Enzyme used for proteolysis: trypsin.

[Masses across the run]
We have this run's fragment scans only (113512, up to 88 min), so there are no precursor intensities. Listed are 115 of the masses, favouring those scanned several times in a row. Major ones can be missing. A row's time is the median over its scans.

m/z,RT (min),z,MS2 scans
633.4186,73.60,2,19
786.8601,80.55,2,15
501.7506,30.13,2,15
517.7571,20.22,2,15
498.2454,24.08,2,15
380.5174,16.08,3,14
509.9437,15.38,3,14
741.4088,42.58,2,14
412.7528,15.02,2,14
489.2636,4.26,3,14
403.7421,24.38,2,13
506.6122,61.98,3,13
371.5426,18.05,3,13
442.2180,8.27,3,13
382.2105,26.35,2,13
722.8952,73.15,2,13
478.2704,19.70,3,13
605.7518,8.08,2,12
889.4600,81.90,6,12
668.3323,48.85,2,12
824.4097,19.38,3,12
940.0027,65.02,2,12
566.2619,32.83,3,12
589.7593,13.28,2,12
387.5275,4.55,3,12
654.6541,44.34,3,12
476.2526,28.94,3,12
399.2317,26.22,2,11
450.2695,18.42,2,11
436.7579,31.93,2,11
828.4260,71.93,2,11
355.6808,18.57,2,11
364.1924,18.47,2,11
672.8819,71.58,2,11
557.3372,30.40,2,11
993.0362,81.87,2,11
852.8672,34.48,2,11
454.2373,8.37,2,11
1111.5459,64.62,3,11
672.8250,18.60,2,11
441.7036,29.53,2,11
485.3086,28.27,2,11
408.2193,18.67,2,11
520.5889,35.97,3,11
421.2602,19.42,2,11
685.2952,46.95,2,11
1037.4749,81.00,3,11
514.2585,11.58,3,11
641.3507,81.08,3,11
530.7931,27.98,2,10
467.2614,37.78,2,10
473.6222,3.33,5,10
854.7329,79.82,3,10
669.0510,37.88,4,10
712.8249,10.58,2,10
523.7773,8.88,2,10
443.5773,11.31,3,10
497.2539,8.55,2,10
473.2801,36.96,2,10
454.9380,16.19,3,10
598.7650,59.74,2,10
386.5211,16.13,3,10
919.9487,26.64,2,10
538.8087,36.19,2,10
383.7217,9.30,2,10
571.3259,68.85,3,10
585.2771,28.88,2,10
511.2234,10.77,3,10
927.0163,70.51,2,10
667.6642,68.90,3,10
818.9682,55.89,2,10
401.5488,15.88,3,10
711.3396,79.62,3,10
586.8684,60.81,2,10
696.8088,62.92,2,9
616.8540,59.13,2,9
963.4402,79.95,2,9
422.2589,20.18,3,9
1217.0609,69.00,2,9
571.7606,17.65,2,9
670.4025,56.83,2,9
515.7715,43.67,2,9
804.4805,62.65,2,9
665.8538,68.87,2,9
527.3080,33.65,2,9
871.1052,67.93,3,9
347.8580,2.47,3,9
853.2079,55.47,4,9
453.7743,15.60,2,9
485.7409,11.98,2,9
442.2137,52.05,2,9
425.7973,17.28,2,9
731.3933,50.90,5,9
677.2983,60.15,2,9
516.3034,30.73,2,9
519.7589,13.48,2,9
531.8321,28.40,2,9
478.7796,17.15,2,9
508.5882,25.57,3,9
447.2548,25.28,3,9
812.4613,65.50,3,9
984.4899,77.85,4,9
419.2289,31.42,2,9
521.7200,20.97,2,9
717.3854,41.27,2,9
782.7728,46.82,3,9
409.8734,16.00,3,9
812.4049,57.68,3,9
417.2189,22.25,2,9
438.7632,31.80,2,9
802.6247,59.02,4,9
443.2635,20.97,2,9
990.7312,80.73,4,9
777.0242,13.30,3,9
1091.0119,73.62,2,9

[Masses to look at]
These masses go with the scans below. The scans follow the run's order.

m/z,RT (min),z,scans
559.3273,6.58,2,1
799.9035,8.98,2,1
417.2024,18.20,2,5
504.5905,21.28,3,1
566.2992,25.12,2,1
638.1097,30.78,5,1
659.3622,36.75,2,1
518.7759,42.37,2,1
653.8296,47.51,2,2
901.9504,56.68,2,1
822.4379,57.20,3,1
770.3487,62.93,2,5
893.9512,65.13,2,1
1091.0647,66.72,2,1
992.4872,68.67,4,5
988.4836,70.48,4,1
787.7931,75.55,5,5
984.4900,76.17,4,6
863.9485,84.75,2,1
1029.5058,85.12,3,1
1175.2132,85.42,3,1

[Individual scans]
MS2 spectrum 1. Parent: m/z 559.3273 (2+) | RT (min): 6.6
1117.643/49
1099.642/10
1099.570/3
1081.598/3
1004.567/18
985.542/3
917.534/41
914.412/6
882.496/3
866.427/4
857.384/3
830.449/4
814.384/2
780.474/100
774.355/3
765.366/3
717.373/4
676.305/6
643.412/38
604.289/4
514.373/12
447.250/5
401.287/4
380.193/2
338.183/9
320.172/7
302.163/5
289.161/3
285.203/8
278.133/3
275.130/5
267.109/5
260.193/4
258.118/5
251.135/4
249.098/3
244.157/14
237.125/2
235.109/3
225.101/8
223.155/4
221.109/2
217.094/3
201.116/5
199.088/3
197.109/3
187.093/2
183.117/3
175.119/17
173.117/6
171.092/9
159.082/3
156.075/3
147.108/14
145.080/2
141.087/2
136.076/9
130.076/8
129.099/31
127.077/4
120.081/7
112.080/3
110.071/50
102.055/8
Identified fragments:
- imm E, 102.055
- imm H, 110.071
- y1, 175.119
- SH internal, 225.101
- HE-H2O internal, 249.098
- HE internal, 267.109
- b3-H2O, 320.172
- b3, 338.183
- HEI internal, 380.193
- y3, 401.287
- y4, 514.373
- b5, 604.289
- y5, 643.412
- b6, 717.373
- y6, 780.474
- b7, 830.449
- y7, 917.534
- y8, 1004.567
- p, 1117.643
Peptide: LSHHEILLR, probability 99%

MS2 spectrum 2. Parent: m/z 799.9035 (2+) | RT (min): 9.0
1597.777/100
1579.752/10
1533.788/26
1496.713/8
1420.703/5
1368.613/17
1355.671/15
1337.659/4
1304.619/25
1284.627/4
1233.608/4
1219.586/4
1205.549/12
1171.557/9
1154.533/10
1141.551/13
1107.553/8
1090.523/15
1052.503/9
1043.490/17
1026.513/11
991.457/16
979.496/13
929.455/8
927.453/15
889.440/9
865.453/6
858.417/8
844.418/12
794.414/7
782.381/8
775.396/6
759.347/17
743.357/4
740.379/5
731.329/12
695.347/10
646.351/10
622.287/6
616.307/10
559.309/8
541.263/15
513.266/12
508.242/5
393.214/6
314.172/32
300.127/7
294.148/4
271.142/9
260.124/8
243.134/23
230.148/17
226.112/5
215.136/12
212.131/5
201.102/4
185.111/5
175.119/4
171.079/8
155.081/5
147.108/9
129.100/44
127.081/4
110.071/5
Identified fragments:
- imm H, 110.071
- a2, 215.136
- b2, 243.134
- y2, 294.148
- b3, 314.172
- y5, 622.287
- y6-CH4SO, 695.347
- y6, 759.347
- y7-CH4SO, 794.414
- y7, 858.417
- y8-CH4SO, 865.453
- y8, 929.455
- y9-CH4SO, 979.496
- y9, 1043.490
- y10-CH4SO, 1107.553
- y10-NH3, 1154.533
- y10, 1171.557
- b11, 1233.608
- y11, 1284.627
- y12-H2O, 1337.659
- y12, 1355.671
Peptide: IEALQNAVHEQAM(+15.99)K via the M+1 peak, probability 99%

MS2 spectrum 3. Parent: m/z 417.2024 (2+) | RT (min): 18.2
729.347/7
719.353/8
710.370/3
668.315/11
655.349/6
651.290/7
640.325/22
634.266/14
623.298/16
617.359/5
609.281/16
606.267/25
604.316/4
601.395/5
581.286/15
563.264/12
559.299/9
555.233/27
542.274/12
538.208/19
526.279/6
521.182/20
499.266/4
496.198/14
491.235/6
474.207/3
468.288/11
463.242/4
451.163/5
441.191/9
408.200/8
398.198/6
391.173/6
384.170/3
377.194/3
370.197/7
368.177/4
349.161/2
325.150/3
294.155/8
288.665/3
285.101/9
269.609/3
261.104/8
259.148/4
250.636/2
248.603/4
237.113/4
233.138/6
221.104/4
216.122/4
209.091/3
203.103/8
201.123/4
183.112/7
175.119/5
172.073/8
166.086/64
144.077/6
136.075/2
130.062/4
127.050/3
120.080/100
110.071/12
Identified fragments:
- imm H, 110.071
- imm F, 120.080
- a2, 144.077
- y1, 166.086
- b2, 172.073
- b5-NH3^2, 269.609
- HM(+15.99) internal, 285.101
- GVH internal, 294.155
- VHM(+15.99) internal, 384.170
- b4-NH3, 391.173
- b4, 408.200
- GVHM(+15.99) internal, 441.191
- b5-CH4SO, 491.235
- y4-CH4SO, 499.266
- b5-NH3, 538.208
- b5, 555.233
- y4, 563.264
- b6-CH4SO, 604.316
- a6, 640.325
- b6-NH3, 651.290
- b6, 668.315
- y6, 719.353
Peptide: NGVHM(+15.99)IF, probability 99%

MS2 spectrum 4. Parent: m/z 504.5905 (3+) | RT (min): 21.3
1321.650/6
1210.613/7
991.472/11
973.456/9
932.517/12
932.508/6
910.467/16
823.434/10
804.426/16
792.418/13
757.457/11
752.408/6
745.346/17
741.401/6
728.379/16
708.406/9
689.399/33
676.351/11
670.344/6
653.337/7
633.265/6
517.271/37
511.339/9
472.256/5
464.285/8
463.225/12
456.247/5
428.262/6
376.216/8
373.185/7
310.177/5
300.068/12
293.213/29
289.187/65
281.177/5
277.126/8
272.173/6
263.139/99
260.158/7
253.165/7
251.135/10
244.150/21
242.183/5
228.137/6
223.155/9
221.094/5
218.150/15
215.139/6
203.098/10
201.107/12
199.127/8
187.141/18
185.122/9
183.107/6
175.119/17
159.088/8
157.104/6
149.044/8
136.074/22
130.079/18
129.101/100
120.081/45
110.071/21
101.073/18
Identified fragments:
- imm F, 120.081
- y1-H2O, 129.101
- y2, 218.150
- y4, 464.285
- y11^2, 670.344
- y6, 689.399
- y7, 804.426
- y8, 932.517
- y10, 1210.613
- y11-H2O, 1321.650
Peptide: TAEFMKDPQFVAK, probability 99%

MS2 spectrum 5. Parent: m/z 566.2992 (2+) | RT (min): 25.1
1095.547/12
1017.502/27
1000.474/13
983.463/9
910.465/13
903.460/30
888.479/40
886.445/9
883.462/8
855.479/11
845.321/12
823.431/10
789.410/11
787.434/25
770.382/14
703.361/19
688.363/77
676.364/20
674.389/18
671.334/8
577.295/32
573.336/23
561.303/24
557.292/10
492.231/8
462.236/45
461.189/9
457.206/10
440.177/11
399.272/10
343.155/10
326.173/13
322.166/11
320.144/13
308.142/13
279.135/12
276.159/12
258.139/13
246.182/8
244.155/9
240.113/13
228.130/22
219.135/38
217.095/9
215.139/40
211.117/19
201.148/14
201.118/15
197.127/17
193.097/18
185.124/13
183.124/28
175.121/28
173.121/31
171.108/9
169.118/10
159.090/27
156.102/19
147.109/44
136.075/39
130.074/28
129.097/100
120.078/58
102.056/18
Identified fragments:
- imm E, 102.056
- imm W, 159.090
- y2, 276.159
- b4-NH3, 440.177
- b4, 457.206
- y3, 462.236
- y4, 561.303
- y5, 674.389
- y6, 789.410
- y7, 903.460
- y8-NH3, 1000.474
- y8, 1017.502
Peptide: LNNDLVWEK via the M+1 peak, probability 99%

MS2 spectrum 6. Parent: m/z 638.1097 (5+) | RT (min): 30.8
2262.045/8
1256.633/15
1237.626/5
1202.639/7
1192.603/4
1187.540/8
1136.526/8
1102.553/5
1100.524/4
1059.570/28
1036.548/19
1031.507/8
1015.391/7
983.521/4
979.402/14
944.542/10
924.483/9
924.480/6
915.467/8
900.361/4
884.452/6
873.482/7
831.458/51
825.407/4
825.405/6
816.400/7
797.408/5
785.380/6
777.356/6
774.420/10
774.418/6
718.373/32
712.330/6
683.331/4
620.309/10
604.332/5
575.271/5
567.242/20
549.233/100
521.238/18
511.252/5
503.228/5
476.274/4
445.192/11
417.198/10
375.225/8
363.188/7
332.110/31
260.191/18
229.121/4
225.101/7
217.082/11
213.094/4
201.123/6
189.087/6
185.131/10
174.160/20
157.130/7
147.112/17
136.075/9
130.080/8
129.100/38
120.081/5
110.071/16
Identified fragments:
- imm H, 110.071
- imm F, 120.081
- imm Y, 136.075
- y1, 147.112
- b2, 225.101
- b5, 575.271
- b6, 712.330
- y6, 816.400
- y13^2, 825.405
- b7, 825.407
- y7, 915.467
- b8, 924.480
- y19, 2262.045
Peptide: SHNVHHLVPDLDGDKEPNHEVYFDMIK via the M+1 peak, probability 90%

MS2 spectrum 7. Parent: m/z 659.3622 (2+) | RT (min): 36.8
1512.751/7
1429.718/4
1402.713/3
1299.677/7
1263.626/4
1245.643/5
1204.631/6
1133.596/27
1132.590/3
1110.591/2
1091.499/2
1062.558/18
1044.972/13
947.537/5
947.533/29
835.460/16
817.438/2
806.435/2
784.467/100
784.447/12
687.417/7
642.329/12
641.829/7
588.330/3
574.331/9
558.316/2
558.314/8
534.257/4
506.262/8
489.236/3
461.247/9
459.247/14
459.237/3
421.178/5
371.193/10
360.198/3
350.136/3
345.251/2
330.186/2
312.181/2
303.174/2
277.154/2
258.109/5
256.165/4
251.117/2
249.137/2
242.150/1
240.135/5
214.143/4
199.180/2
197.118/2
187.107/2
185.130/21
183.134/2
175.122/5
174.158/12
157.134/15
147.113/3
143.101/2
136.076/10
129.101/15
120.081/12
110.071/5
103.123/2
Identified fragments:
- imm Y, 136.076
- a2, 157.134
- y1, 175.122
- b2, 185.130
- b3, 256.165
- AAD internal, 258.109
- y2, 303.174
- ADY internal, 350.136
- y3, 360.198
- b4, 371.193
- y4, 461.247
- DYPL internal, 489.236
- a5, 506.262
- b5, 534.257
- y5, 574.331
- y6, 687.417
- y7, 784.467
- y8, 947.533
- y9, 1062.558
- y10, 1133.596
- y11, 1204.631
Peptide: LAADYPLLTGQR, probability 99%

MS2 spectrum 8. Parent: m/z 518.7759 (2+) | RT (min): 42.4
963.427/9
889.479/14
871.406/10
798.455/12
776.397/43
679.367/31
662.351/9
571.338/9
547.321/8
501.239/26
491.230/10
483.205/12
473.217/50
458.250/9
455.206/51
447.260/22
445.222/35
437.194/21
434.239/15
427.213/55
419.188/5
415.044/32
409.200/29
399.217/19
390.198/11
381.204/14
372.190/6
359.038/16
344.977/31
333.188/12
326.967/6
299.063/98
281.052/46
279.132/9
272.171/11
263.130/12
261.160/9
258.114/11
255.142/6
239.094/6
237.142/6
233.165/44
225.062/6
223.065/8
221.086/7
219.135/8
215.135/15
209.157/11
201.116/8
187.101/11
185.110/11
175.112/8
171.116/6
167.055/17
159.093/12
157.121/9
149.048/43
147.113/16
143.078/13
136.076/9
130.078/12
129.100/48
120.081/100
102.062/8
Identified fragments:
- imm F, 120.081
- y1, 147.113
- imm W, 159.093
- a2, 233.165
- b2, 261.160
- y2, 333.188
- y3, 434.239
- y4, 547.321
- y5, 662.351
- y6, 776.397
- y7, 889.479
Peptide: FLNDITWK, probability 99%

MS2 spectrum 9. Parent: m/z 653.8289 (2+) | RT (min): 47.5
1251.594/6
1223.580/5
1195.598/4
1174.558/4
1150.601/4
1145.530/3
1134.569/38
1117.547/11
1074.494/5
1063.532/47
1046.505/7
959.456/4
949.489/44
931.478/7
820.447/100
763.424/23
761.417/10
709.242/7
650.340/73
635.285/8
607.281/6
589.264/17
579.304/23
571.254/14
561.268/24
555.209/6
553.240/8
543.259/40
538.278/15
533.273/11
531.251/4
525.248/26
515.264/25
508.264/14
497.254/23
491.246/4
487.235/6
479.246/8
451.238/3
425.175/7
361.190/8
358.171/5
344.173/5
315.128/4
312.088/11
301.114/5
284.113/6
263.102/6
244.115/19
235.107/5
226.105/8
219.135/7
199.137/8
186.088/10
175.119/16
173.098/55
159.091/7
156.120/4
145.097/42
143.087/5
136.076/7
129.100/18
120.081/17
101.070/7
Identified fragments:
- imm F, 120.081
- a2, 145.097
- imm W, 159.091
- y1, 175.119
- AN internal, 186.088
- NEG internal, 301.114
- ANE internal, 315.128
- y2-NH3, 344.173
- b4, 358.171
- y3, 508.264
- y4, 579.304
- y5, 650.340
- y6, 763.424
- y7, 820.447
- y8-H2O, 931.478
- y8, 949.489
- y9-NH3, 1046.505
- y9, 1063.532
- y10-NH3, 1117.547
- y10, 1134.569
Peptide: TAANEGIAAFWR, probability 99%

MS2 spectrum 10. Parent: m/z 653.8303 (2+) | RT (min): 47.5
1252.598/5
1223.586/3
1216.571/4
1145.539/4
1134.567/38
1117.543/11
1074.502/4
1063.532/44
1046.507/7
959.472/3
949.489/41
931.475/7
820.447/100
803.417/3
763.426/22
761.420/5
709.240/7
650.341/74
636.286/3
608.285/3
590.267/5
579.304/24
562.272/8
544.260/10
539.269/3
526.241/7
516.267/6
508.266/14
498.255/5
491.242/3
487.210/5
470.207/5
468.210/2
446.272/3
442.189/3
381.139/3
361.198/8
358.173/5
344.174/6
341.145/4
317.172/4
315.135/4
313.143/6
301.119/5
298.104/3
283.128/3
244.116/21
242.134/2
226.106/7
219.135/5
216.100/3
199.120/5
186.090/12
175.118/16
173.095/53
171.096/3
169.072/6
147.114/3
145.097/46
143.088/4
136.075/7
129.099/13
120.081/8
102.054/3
The same precursor as scan 9 and at about the same time. The peaks in common include that scan's y3, y4, y5, y6, y7, y8, y9 and y10.
Identified fragments:
- imm E, 102.054
- imm F, 120.081
- a2, 145.097
- y1, 175.118
- b4-NH3, 341.145
- y2-NH3, 344.174
- b4, 358.173
- y2, 361.198
- b5, 487.210
- y3-NH3, 491.242
- y3, 508.266
- y4-NH3, 562.272
- y4, 579.304
- y5, 650.341
- y6, 763.426
- y7-NH3, 803.417
- y7, 820.447
- y8-H2O, 931.475
- y8, 949.489
- y9-NH3, 1046.507
- y9, 1063.532
- y10-NH3, 1117.543
- y10, 1134.567
Peptide: TAANEGIAAFWR, probability 99%

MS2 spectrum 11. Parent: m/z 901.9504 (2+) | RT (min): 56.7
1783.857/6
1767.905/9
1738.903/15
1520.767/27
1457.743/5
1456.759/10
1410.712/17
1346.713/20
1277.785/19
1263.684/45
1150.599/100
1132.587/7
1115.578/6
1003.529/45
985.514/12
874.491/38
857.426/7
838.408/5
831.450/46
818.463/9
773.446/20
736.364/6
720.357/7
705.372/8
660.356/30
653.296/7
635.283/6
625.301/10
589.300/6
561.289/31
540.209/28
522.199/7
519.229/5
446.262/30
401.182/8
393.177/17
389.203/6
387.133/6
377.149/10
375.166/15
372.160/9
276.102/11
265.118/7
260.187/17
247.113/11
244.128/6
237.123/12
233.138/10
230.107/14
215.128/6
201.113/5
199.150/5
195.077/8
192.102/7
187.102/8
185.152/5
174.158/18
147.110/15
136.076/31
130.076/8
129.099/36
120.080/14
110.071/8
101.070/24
Identified fragments:
- imm Q, 101.070
- imm F, 120.080
- imm Y, 136.076
- y1, 147.110
- a2, 237.123
- b2, 265.118
- QM(+15.99) internal, 276.102
- b3-H2O, 375.166
- TQM(+15.99) internal, 377.149
- b3, 393.177
- y4, 446.262
- b4-H2O, 522.199
- b4, 540.209
- y5, 561.289
- b5-CH4SO, 589.300
- a5, 625.301
- b5-H2O, 635.283
- b5, 653.296
- y6, 660.356
- b6-CH4SO, 736.364
- y7, 773.446
- y8, 874.491
- y9-H2O, 985.514
- y9, 1003.529
- y10-H2O, 1132.587
- y10, 1150.599
- y11, 1263.684
- y12-CH4SO, 1346.713
- y12, 1410.712
- y13-H2O, 1520.767
Peptide: YTQM(+15.99)IFETIVDGEIK, probability 99%

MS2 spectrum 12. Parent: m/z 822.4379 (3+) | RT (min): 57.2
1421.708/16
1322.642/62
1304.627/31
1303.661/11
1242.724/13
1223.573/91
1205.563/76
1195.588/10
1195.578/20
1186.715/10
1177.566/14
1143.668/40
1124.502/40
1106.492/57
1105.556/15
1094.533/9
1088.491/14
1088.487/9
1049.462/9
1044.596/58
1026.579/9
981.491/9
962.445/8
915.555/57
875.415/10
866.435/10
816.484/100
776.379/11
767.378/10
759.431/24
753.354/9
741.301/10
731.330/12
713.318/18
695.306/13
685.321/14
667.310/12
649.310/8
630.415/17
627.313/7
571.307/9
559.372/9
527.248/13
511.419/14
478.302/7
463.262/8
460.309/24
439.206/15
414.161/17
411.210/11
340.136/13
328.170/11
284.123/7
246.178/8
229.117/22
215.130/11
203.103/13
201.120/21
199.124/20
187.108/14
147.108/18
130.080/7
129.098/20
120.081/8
Identified fragments:
- VE internal, 229.117
- y2, 246.178
- PMV internal, 328.170
- b3-H2O, 340.136
- b4-H2O, 439.206
- y4, 460.309
- y5, 559.372
- b6, 627.313
- y6, 630.415
- y8, 816.484
- b8-H2O, 875.415
- y9, 915.555
- b9-H2O, 962.445
- y10-H2O, 1026.579
- y10, 1044.596
- b10-H2O, 1049.462
- b11-H2O, 1106.492
- b11, 1124.502
- y11, 1143.668
- a12, 1195.578
- b12-H2O, 1205.563
- b12, 1223.573
- y12, 1242.724
- b13-H2O, 1304.627
- b13, 1322.642
- b14, 1421.708
Peptide: EPMVLGHESSGVVVEVGEAVTLVK, probability 90%

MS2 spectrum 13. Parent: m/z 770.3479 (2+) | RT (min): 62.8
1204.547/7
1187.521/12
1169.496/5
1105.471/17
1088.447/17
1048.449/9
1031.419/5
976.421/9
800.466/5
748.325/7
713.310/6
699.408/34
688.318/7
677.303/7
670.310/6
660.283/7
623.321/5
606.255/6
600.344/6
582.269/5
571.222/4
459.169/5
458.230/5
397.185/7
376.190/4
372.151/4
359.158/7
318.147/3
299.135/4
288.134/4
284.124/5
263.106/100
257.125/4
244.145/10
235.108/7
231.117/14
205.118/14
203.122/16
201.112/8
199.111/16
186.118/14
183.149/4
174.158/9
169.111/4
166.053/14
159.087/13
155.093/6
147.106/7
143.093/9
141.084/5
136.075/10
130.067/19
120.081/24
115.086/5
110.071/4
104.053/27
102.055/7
Identified fragments:
- imm M, 104.053
- a2, 115.086
- imm F, 120.081
- y2, 205.118
- b3, 257.125
- y3-H2O, 318.147
- b4, 372.151
- b6, 606.255
- b8, 748.325
- b10-NH3, 1031.419
- b10, 1048.449
- b11-NH3, 1088.447
- b11, 1105.471
- b12-NH3, 1187.521
- b12, 1204.547
Peptide: AANDSFAANWGVMVS, probability 99%

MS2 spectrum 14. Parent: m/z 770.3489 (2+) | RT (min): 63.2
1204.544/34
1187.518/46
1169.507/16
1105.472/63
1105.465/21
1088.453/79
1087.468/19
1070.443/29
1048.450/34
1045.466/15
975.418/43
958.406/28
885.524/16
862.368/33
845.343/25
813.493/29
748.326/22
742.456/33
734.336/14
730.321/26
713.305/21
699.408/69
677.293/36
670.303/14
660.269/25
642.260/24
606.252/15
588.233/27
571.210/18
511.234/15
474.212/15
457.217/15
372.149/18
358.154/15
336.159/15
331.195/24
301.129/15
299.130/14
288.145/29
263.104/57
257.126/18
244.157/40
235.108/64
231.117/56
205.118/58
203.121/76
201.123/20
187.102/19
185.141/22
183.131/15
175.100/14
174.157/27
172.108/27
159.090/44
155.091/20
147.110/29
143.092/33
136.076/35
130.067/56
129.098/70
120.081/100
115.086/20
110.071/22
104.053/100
The same precursor as scan 13 and at about the same time. The peaks in common include scan 13's b3, b4, b6, b8, b10, b11, b12 and y2.
Identified fragments:
- imm M, 104.053
- a2, 115.086
- imm F, 120.081
- imm W, 159.090
- VM-CO internal, 203.121
- y2, 205.118
- VM internal, 231.117
- SF internal, 235.108
- b3, 257.126
- NW internal, 301.129
- y3, 336.159
- NWG internal, 358.154
- b4, 372.149
- NWGV internal, 457.217
- b6, 606.252
- b7-NH3, 660.269
- b7, 677.293
- b8-H2O, 730.321
- b8, 748.326
- b9-NH3, 845.343
- b9, 862.368
- b10, 1048.450
- b11-H2O, 1087.468
- b11-NH3, 1088.453
- b11, 1105.472
- b12-NH3, 1187.518
- b12, 1204.544
Peptide: AANDSFAANWGVMVS, probability 99%

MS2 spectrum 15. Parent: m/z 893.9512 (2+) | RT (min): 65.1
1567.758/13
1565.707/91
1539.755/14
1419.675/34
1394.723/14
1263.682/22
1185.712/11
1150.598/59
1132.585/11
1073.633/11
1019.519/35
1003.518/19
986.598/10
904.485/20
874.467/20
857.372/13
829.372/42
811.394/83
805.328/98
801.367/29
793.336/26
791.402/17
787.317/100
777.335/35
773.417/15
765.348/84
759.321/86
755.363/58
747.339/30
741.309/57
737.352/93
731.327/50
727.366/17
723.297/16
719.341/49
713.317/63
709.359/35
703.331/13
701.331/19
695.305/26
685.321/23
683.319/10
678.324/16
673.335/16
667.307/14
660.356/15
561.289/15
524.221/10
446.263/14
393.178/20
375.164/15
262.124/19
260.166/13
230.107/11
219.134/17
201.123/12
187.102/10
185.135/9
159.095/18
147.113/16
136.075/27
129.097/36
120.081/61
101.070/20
Relative to scan 11, the neutral mass is about 16.00 Da lighter. Shared peaks include scan 11's b3, y1, y4, y5, y6, y10 and y11. Moved by the same mass: scan 11's b4 to 524.221, y12 to 1394.723.
Identified fragments:
- imm Q, 101.070
- imm F, 120.081
- imm Y, 136.075
- y1, 147.113
- b3-H2O, 375.164
- b3, 393.178
- y4, 446.263
- b4, 524.221
- y5, 561.289
- y6, 660.356
- y10-H2O, 1132.585
- y10, 1150.598
- y11, 1263.682
- y12, 1394.723
Peptide: YTQMIFETIVDGEIK, probability 98%

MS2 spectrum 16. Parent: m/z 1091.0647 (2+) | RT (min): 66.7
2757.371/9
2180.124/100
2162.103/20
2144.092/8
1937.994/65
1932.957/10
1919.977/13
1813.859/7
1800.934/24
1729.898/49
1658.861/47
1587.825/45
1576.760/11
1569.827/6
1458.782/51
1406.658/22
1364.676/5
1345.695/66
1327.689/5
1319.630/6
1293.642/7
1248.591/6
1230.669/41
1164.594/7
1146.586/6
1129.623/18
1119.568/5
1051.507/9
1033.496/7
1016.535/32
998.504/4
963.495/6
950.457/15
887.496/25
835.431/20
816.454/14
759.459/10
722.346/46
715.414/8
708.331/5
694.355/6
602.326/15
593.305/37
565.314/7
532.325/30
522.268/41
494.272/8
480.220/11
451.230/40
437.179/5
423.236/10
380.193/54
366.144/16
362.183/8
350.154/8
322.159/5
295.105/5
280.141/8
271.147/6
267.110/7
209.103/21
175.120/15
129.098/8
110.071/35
Identified fragments:
- imm H, 110.071
- y1, 175.120
- HA internal, 209.103
- EH internal, 267.110
- HAA internal, 280.141
- b3-H2O, 362.183
- b3, 380.193
- a4, 423.236
- b4, 451.230
- a5, 494.272
- b5, 522.268
- y10^2, 565.314
- b6, 593.305
- y5, 602.326
- a7, 694.355
- y6, 715.414
- b7, 722.346
- y7, 816.454
- b8, 835.431
- y8, 887.496
- b9, 950.457
- y9, 1016.535
- b10-H2O, 1033.496
- b10, 1051.507
- y10, 1129.623
- b11-H2O, 1146.586
- b11, 1164.594
- y11, 1230.669
- b12, 1293.642
- y12-H2O, 1327.689
- y12, 1345.695
- b13, 1364.676
- y13, 1458.782
- y14-H2O, 1569.827
- y14, 1587.825
- y15, 1658.861
- y16, 1729.898
- y17, 1800.934
- y18-H2O, 1919.977
- y18, 1937.994
- p, 2180.124
Peptide: LEHAAAEIDTLEATIANLER via the M+1 peak, probability 99%

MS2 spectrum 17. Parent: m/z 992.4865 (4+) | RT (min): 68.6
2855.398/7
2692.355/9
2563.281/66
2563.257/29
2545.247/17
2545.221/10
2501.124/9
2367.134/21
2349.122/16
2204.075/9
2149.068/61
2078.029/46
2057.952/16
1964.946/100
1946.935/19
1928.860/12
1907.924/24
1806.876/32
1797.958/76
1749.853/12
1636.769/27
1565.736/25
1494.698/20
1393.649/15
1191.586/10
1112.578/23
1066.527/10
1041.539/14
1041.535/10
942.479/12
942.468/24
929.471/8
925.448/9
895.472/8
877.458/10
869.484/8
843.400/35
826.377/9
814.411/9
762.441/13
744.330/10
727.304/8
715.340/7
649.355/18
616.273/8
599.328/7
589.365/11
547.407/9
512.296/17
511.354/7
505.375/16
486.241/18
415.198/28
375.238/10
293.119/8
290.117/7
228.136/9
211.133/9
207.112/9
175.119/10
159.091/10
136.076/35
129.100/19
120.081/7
Identified fragments:
- imm Y, 136.076
- imm W, 159.091
- y1, 175.119
- b2, 228.136
- y3, 375.238
- PVW(+31.99) internal, 415.198
- y4, 512.296
- y5, 649.355
- b6-NH3, 727.304
- b6, 744.330
- y6, 762.441
- b7-NH3, 826.377
- b7, 843.400
- y7, 877.458
- b8-NH3, 925.448
- b8, 942.468
- b9, 1041.535
- y21-NH3^2, 1066.527
- b10, 1112.578
- y10, 1191.586
- y12, 1393.649
- y13, 1494.698
- y14, 1565.736
- y15, 1636.769
- y16, 1749.853
- y17, 1806.876
- y18, 1907.924
- y19-H2O, 1946.935
- y19, 1964.946
- y20, 2078.029
- y21, 2149.068
- y22-H2O, 2349.122
- y22, 2367.134
- y24-H2O, 2545.247
- y24, 2563.257
Peptide: VQDWTNVVVAYEPVW(+31.99)AIGTGLAATSDDAQDIHHSIR, probability 85%

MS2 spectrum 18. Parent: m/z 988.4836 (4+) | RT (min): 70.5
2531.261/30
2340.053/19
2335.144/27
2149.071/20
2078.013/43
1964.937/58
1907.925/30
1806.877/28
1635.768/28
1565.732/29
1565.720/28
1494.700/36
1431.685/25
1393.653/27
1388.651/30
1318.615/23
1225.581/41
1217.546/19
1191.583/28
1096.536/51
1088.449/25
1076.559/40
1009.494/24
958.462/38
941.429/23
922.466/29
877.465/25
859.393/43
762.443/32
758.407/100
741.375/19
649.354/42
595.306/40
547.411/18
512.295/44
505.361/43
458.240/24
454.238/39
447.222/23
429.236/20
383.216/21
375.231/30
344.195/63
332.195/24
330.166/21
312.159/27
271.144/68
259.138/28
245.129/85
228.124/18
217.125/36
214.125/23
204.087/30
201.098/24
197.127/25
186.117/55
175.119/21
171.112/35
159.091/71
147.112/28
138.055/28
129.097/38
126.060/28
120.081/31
Against scan 17, the neutral mass is about 16.01 Da lighter. Recurring here: scan 17's y12, y13, y14, y17, y18, y19, y20 and y21.
Identified fragments:
- imm W, 159.091
- y1, 175.119
- y5^3, 217.125
- y3, 375.231
- y4, 512.295
- y5, 649.354
- y6, 762.443
- b7, 859.393
- y7, 877.465
- b8-NH3, 941.429
- b8, 958.462
- y9, 1076.559
- y10, 1191.583
- y12, 1393.653
- y13, 1494.700
- y14, 1565.732
- y17, 1806.877
- y18, 1907.925
- y19, 1964.937
- y20, 2078.013
- y21, 2149.071
- y22, 2335.144
- y24, 2531.261
Peptide: VQDW(+15.99)TNVVVAYEPVWAIGTGLAATSDDAQDIHHSIR, probability 65%

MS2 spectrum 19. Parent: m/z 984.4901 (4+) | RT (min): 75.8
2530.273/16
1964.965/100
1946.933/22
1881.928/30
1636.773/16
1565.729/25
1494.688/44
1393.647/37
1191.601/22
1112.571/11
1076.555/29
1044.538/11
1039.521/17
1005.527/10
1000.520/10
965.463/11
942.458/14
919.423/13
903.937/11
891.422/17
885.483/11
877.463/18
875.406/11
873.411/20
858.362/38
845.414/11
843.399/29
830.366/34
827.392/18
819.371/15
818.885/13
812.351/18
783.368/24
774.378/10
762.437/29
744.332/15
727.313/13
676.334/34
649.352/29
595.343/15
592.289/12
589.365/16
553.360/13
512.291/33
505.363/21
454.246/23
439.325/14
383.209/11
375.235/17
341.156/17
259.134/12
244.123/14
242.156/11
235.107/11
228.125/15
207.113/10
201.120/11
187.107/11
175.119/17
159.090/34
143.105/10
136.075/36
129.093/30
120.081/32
Compared with scan 17, this peptide measures about 31.99 Da lighter. Recurring here: scan 17's y6, y7, y10, y12, y13, y14, y15 and y19.
Identified fragments:
- imm Y, 136.075
- imm W, 159.090
- y1, 175.119
- AY-CO internal, 207.113
- AY internal, 235.107
- y3, 375.235
- PVW internal, 383.209
- PVWA internal, 454.246
- y4, 512.291
- y5, 649.352
- b6-NH3, 727.313
- b6, 744.332
- y6, 762.437
- y14^2, 783.368
- y15^2, 818.885
- b7, 843.399
- y7, 877.463
- y17^2, 903.937
- b8, 942.458
- y27^3, 965.463
- y8, 1005.527
- y20^2, 1039.521
- y9, 1076.555
- b10, 1112.571
- y10, 1191.601
- y12, 1393.647
- y13, 1494.688
- y14, 1565.729
- y15, 1636.773
- y19-H2O, 1946.933
- y19, 1964.965
Peptide: VQDWTNVVVAYEPVWAIGTGLAATSDDAQDIHHSIR, probability 99%

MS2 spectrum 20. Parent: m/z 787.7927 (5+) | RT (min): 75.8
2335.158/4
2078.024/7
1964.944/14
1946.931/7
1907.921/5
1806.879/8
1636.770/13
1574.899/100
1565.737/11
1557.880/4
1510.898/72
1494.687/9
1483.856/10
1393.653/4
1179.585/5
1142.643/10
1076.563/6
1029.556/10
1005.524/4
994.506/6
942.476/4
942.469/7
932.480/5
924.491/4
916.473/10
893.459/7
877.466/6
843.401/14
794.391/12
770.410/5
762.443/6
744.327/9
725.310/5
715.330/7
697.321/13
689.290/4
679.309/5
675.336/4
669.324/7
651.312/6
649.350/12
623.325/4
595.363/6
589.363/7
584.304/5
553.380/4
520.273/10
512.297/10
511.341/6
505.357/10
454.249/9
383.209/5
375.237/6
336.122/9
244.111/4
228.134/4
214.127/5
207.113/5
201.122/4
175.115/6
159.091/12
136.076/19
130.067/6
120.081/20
The same neutral mass as scan 19, in a different charge state and at about the same time. Recurring here: scan 19's y7, y8, y9, y12, y13, y14, y15 and y19.
Identified fragments:
- imm Y, 136.076
- imm W, 159.091
- b2, 228.134
- y3, 375.237
- PVW internal, 383.209
- PVWA internal, 454.249
- y4, 512.297
- y5, 649.350
- y12^2, 697.321
- b6, 744.327
- y6, 762.443
- b7, 843.401
- y7, 877.466
- b8, 942.469
- y8, 1005.524
- y9, 1076.563
- y12, 1393.653
- y13, 1494.687
- y14, 1565.737
- y15, 1636.770
- y17, 1806.879
- y18, 1907.921
- y19-H2O, 1946.931
- y19, 1964.944
- y20, 2078.024
- y22, 2335.158
Peptide: VQDWTNVVVAYEPVWAIGTGLAATSDDAQDIHHSIR, probability 99%
Probable co-eluting peptide: VNEQLVLQLFGQTVSSDASSIK, 3+, precursor 788.42. Ions: b5 584.304, y8 794.391, y9 893.459, y10 994.506, y12 1179.585

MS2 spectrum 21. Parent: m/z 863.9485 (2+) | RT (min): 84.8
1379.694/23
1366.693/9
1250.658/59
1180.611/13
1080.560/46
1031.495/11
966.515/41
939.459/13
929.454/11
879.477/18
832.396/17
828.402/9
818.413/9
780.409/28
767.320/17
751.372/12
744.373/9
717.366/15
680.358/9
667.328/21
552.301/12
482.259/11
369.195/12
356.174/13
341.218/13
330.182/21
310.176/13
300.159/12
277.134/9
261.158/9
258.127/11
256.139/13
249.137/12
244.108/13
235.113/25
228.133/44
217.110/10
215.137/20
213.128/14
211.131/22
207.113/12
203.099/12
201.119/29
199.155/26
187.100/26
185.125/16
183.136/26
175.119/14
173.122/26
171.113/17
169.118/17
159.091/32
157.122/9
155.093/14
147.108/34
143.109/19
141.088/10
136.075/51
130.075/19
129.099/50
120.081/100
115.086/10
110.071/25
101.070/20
Identified fragments:
- imm F, 120.081
- imm Y, 136.075
- a2, 207.113
- y2, 310.176
- b3-H2O, 330.182
- y4, 552.301
- y5, 667.328
- y6, 780.409
- y7, 879.477
- y8, 966.515
- y9, 1080.560
- y11, 1250.658
- y12, 1379.694
Peptide: FSLEGLNSVLDELYK, probability 99%

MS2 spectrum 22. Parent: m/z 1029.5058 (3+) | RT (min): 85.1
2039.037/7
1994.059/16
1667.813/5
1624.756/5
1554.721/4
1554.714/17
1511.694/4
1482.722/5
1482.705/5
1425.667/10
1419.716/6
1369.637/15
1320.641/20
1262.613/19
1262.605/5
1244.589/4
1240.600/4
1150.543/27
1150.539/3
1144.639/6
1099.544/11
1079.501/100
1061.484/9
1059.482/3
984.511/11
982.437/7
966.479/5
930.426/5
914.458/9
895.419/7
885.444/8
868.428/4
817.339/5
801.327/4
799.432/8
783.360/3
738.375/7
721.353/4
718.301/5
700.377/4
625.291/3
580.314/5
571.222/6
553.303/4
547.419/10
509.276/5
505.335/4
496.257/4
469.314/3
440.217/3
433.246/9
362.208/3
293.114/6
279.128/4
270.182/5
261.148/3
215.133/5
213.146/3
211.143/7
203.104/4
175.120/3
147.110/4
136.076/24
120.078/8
Identified fragments:
- imm Y, 136.076
- y1, 147.110
- IVG internal, 270.182
- YE internal, 293.114
- y3, 362.208
- PGGVE internal, 440.217
- b6, 496.257
- y4, 509.276
- y5, 580.314
- b7, 625.291
- b8-NH3, 721.353
- b8, 738.375
- b9-NH3, 868.428
- b9, 885.444
- y8, 895.419
- y9, 982.437
- b10, 984.511
- y10-H2O, 1061.484
- y10, 1079.501
- b11, 1099.544
- y11, 1150.539
- b12-H2O, 1244.589
- b12, 1262.605
- y13, 1320.641
- y14, 1419.716
- b13, 1425.667
- b14, 1554.714
- b15, 1667.813
Peptide: NAPGGVELFVDYYEIVGLAPSGEEAFTNK, probability 99%

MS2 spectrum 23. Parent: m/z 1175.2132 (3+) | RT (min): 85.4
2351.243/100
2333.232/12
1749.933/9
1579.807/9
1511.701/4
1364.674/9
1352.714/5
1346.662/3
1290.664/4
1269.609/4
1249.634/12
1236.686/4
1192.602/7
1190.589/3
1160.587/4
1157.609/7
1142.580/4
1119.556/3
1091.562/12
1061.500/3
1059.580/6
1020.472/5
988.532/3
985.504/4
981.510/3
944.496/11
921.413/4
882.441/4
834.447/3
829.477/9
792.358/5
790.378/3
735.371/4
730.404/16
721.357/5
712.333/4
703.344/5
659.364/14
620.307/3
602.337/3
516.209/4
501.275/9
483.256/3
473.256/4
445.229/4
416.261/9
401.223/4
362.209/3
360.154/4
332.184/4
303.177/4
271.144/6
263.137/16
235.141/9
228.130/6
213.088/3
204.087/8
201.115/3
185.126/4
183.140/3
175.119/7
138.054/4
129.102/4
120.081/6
Identified fragments:
- imm F, 120.081
- y1, 175.119
- a2, 235.141
- b2, 263.137
- y2, 303.177
- PDF internal, 360.154
- b3, 362.209
- y3, 416.261
- y4, 602.337
- PDFLF internal, 620.307
- y5, 659.364
- b6-H2O, 703.344
- b6, 721.357
- y6, 730.404
- y7, 829.477
- b7, 834.447
- y8, 944.496
- b8, 981.510
- y9, 1091.562
- y10, 1192.602
- y11, 1249.634
- y12-H2O, 1346.662
- y12, 1364.674
- y13, 1511.701
Peptide: VYVPDFLFGDEVGNDVVM(+15.99)M(+15.99)DGTFDVAGWLQR, probability 99%

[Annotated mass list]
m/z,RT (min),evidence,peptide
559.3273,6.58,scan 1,LSHHEILLR
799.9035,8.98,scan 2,IEALQNAVHEQAM(+15.99)K via the M+1 peak
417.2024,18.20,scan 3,NGVHM(+15.99)IF
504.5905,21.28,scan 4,TAEFMKDPQFVAK
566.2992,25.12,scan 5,LNNDLVWEK via the M+1 peak
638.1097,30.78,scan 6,SHNVHHLVPDLDGDKEPNHEVYFDMIK via the M+1 peak
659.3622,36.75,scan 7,LAADYPLLTGQR
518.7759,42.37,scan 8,FLNDITWK
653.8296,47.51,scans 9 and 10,TAANEGIAAFWR
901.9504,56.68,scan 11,YTQM(+15.99)IFETIVDGEIK
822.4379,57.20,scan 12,EPMVLGHESSGVVVEVGEAVTLVK
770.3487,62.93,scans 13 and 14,AANDSFAANWGVMVS
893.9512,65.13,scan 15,YTQMIFETIVDGEIK
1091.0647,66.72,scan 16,LEHAAAEIDTLEATIANLER via the M+1 peak
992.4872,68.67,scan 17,VQDWTNVVVAYEPVW(+31.99)AIGTGLAATSDDAQDIHHSIR
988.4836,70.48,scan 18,VQDW(+15.99)TNVVVAYEPVWAIGTGLAATSDDAQDIHHSIR (uncertain)
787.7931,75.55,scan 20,VQDWTNVVVAYEPVWAIGTGLAATSDDAQDIHHSIR
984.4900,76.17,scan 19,VQDWTNVVVAYEPVWAIGTGLAATSDDAQDIHHSIR
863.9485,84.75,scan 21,FSLEGLNSVLDELYK
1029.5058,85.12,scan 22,NAPGGVELFVDYYEIVGLAPSGEEAFTNK
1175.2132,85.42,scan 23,VYVPDFLFGDEVGNDVVM(+15.99)M(+15.99)DGTFDVAGWLQR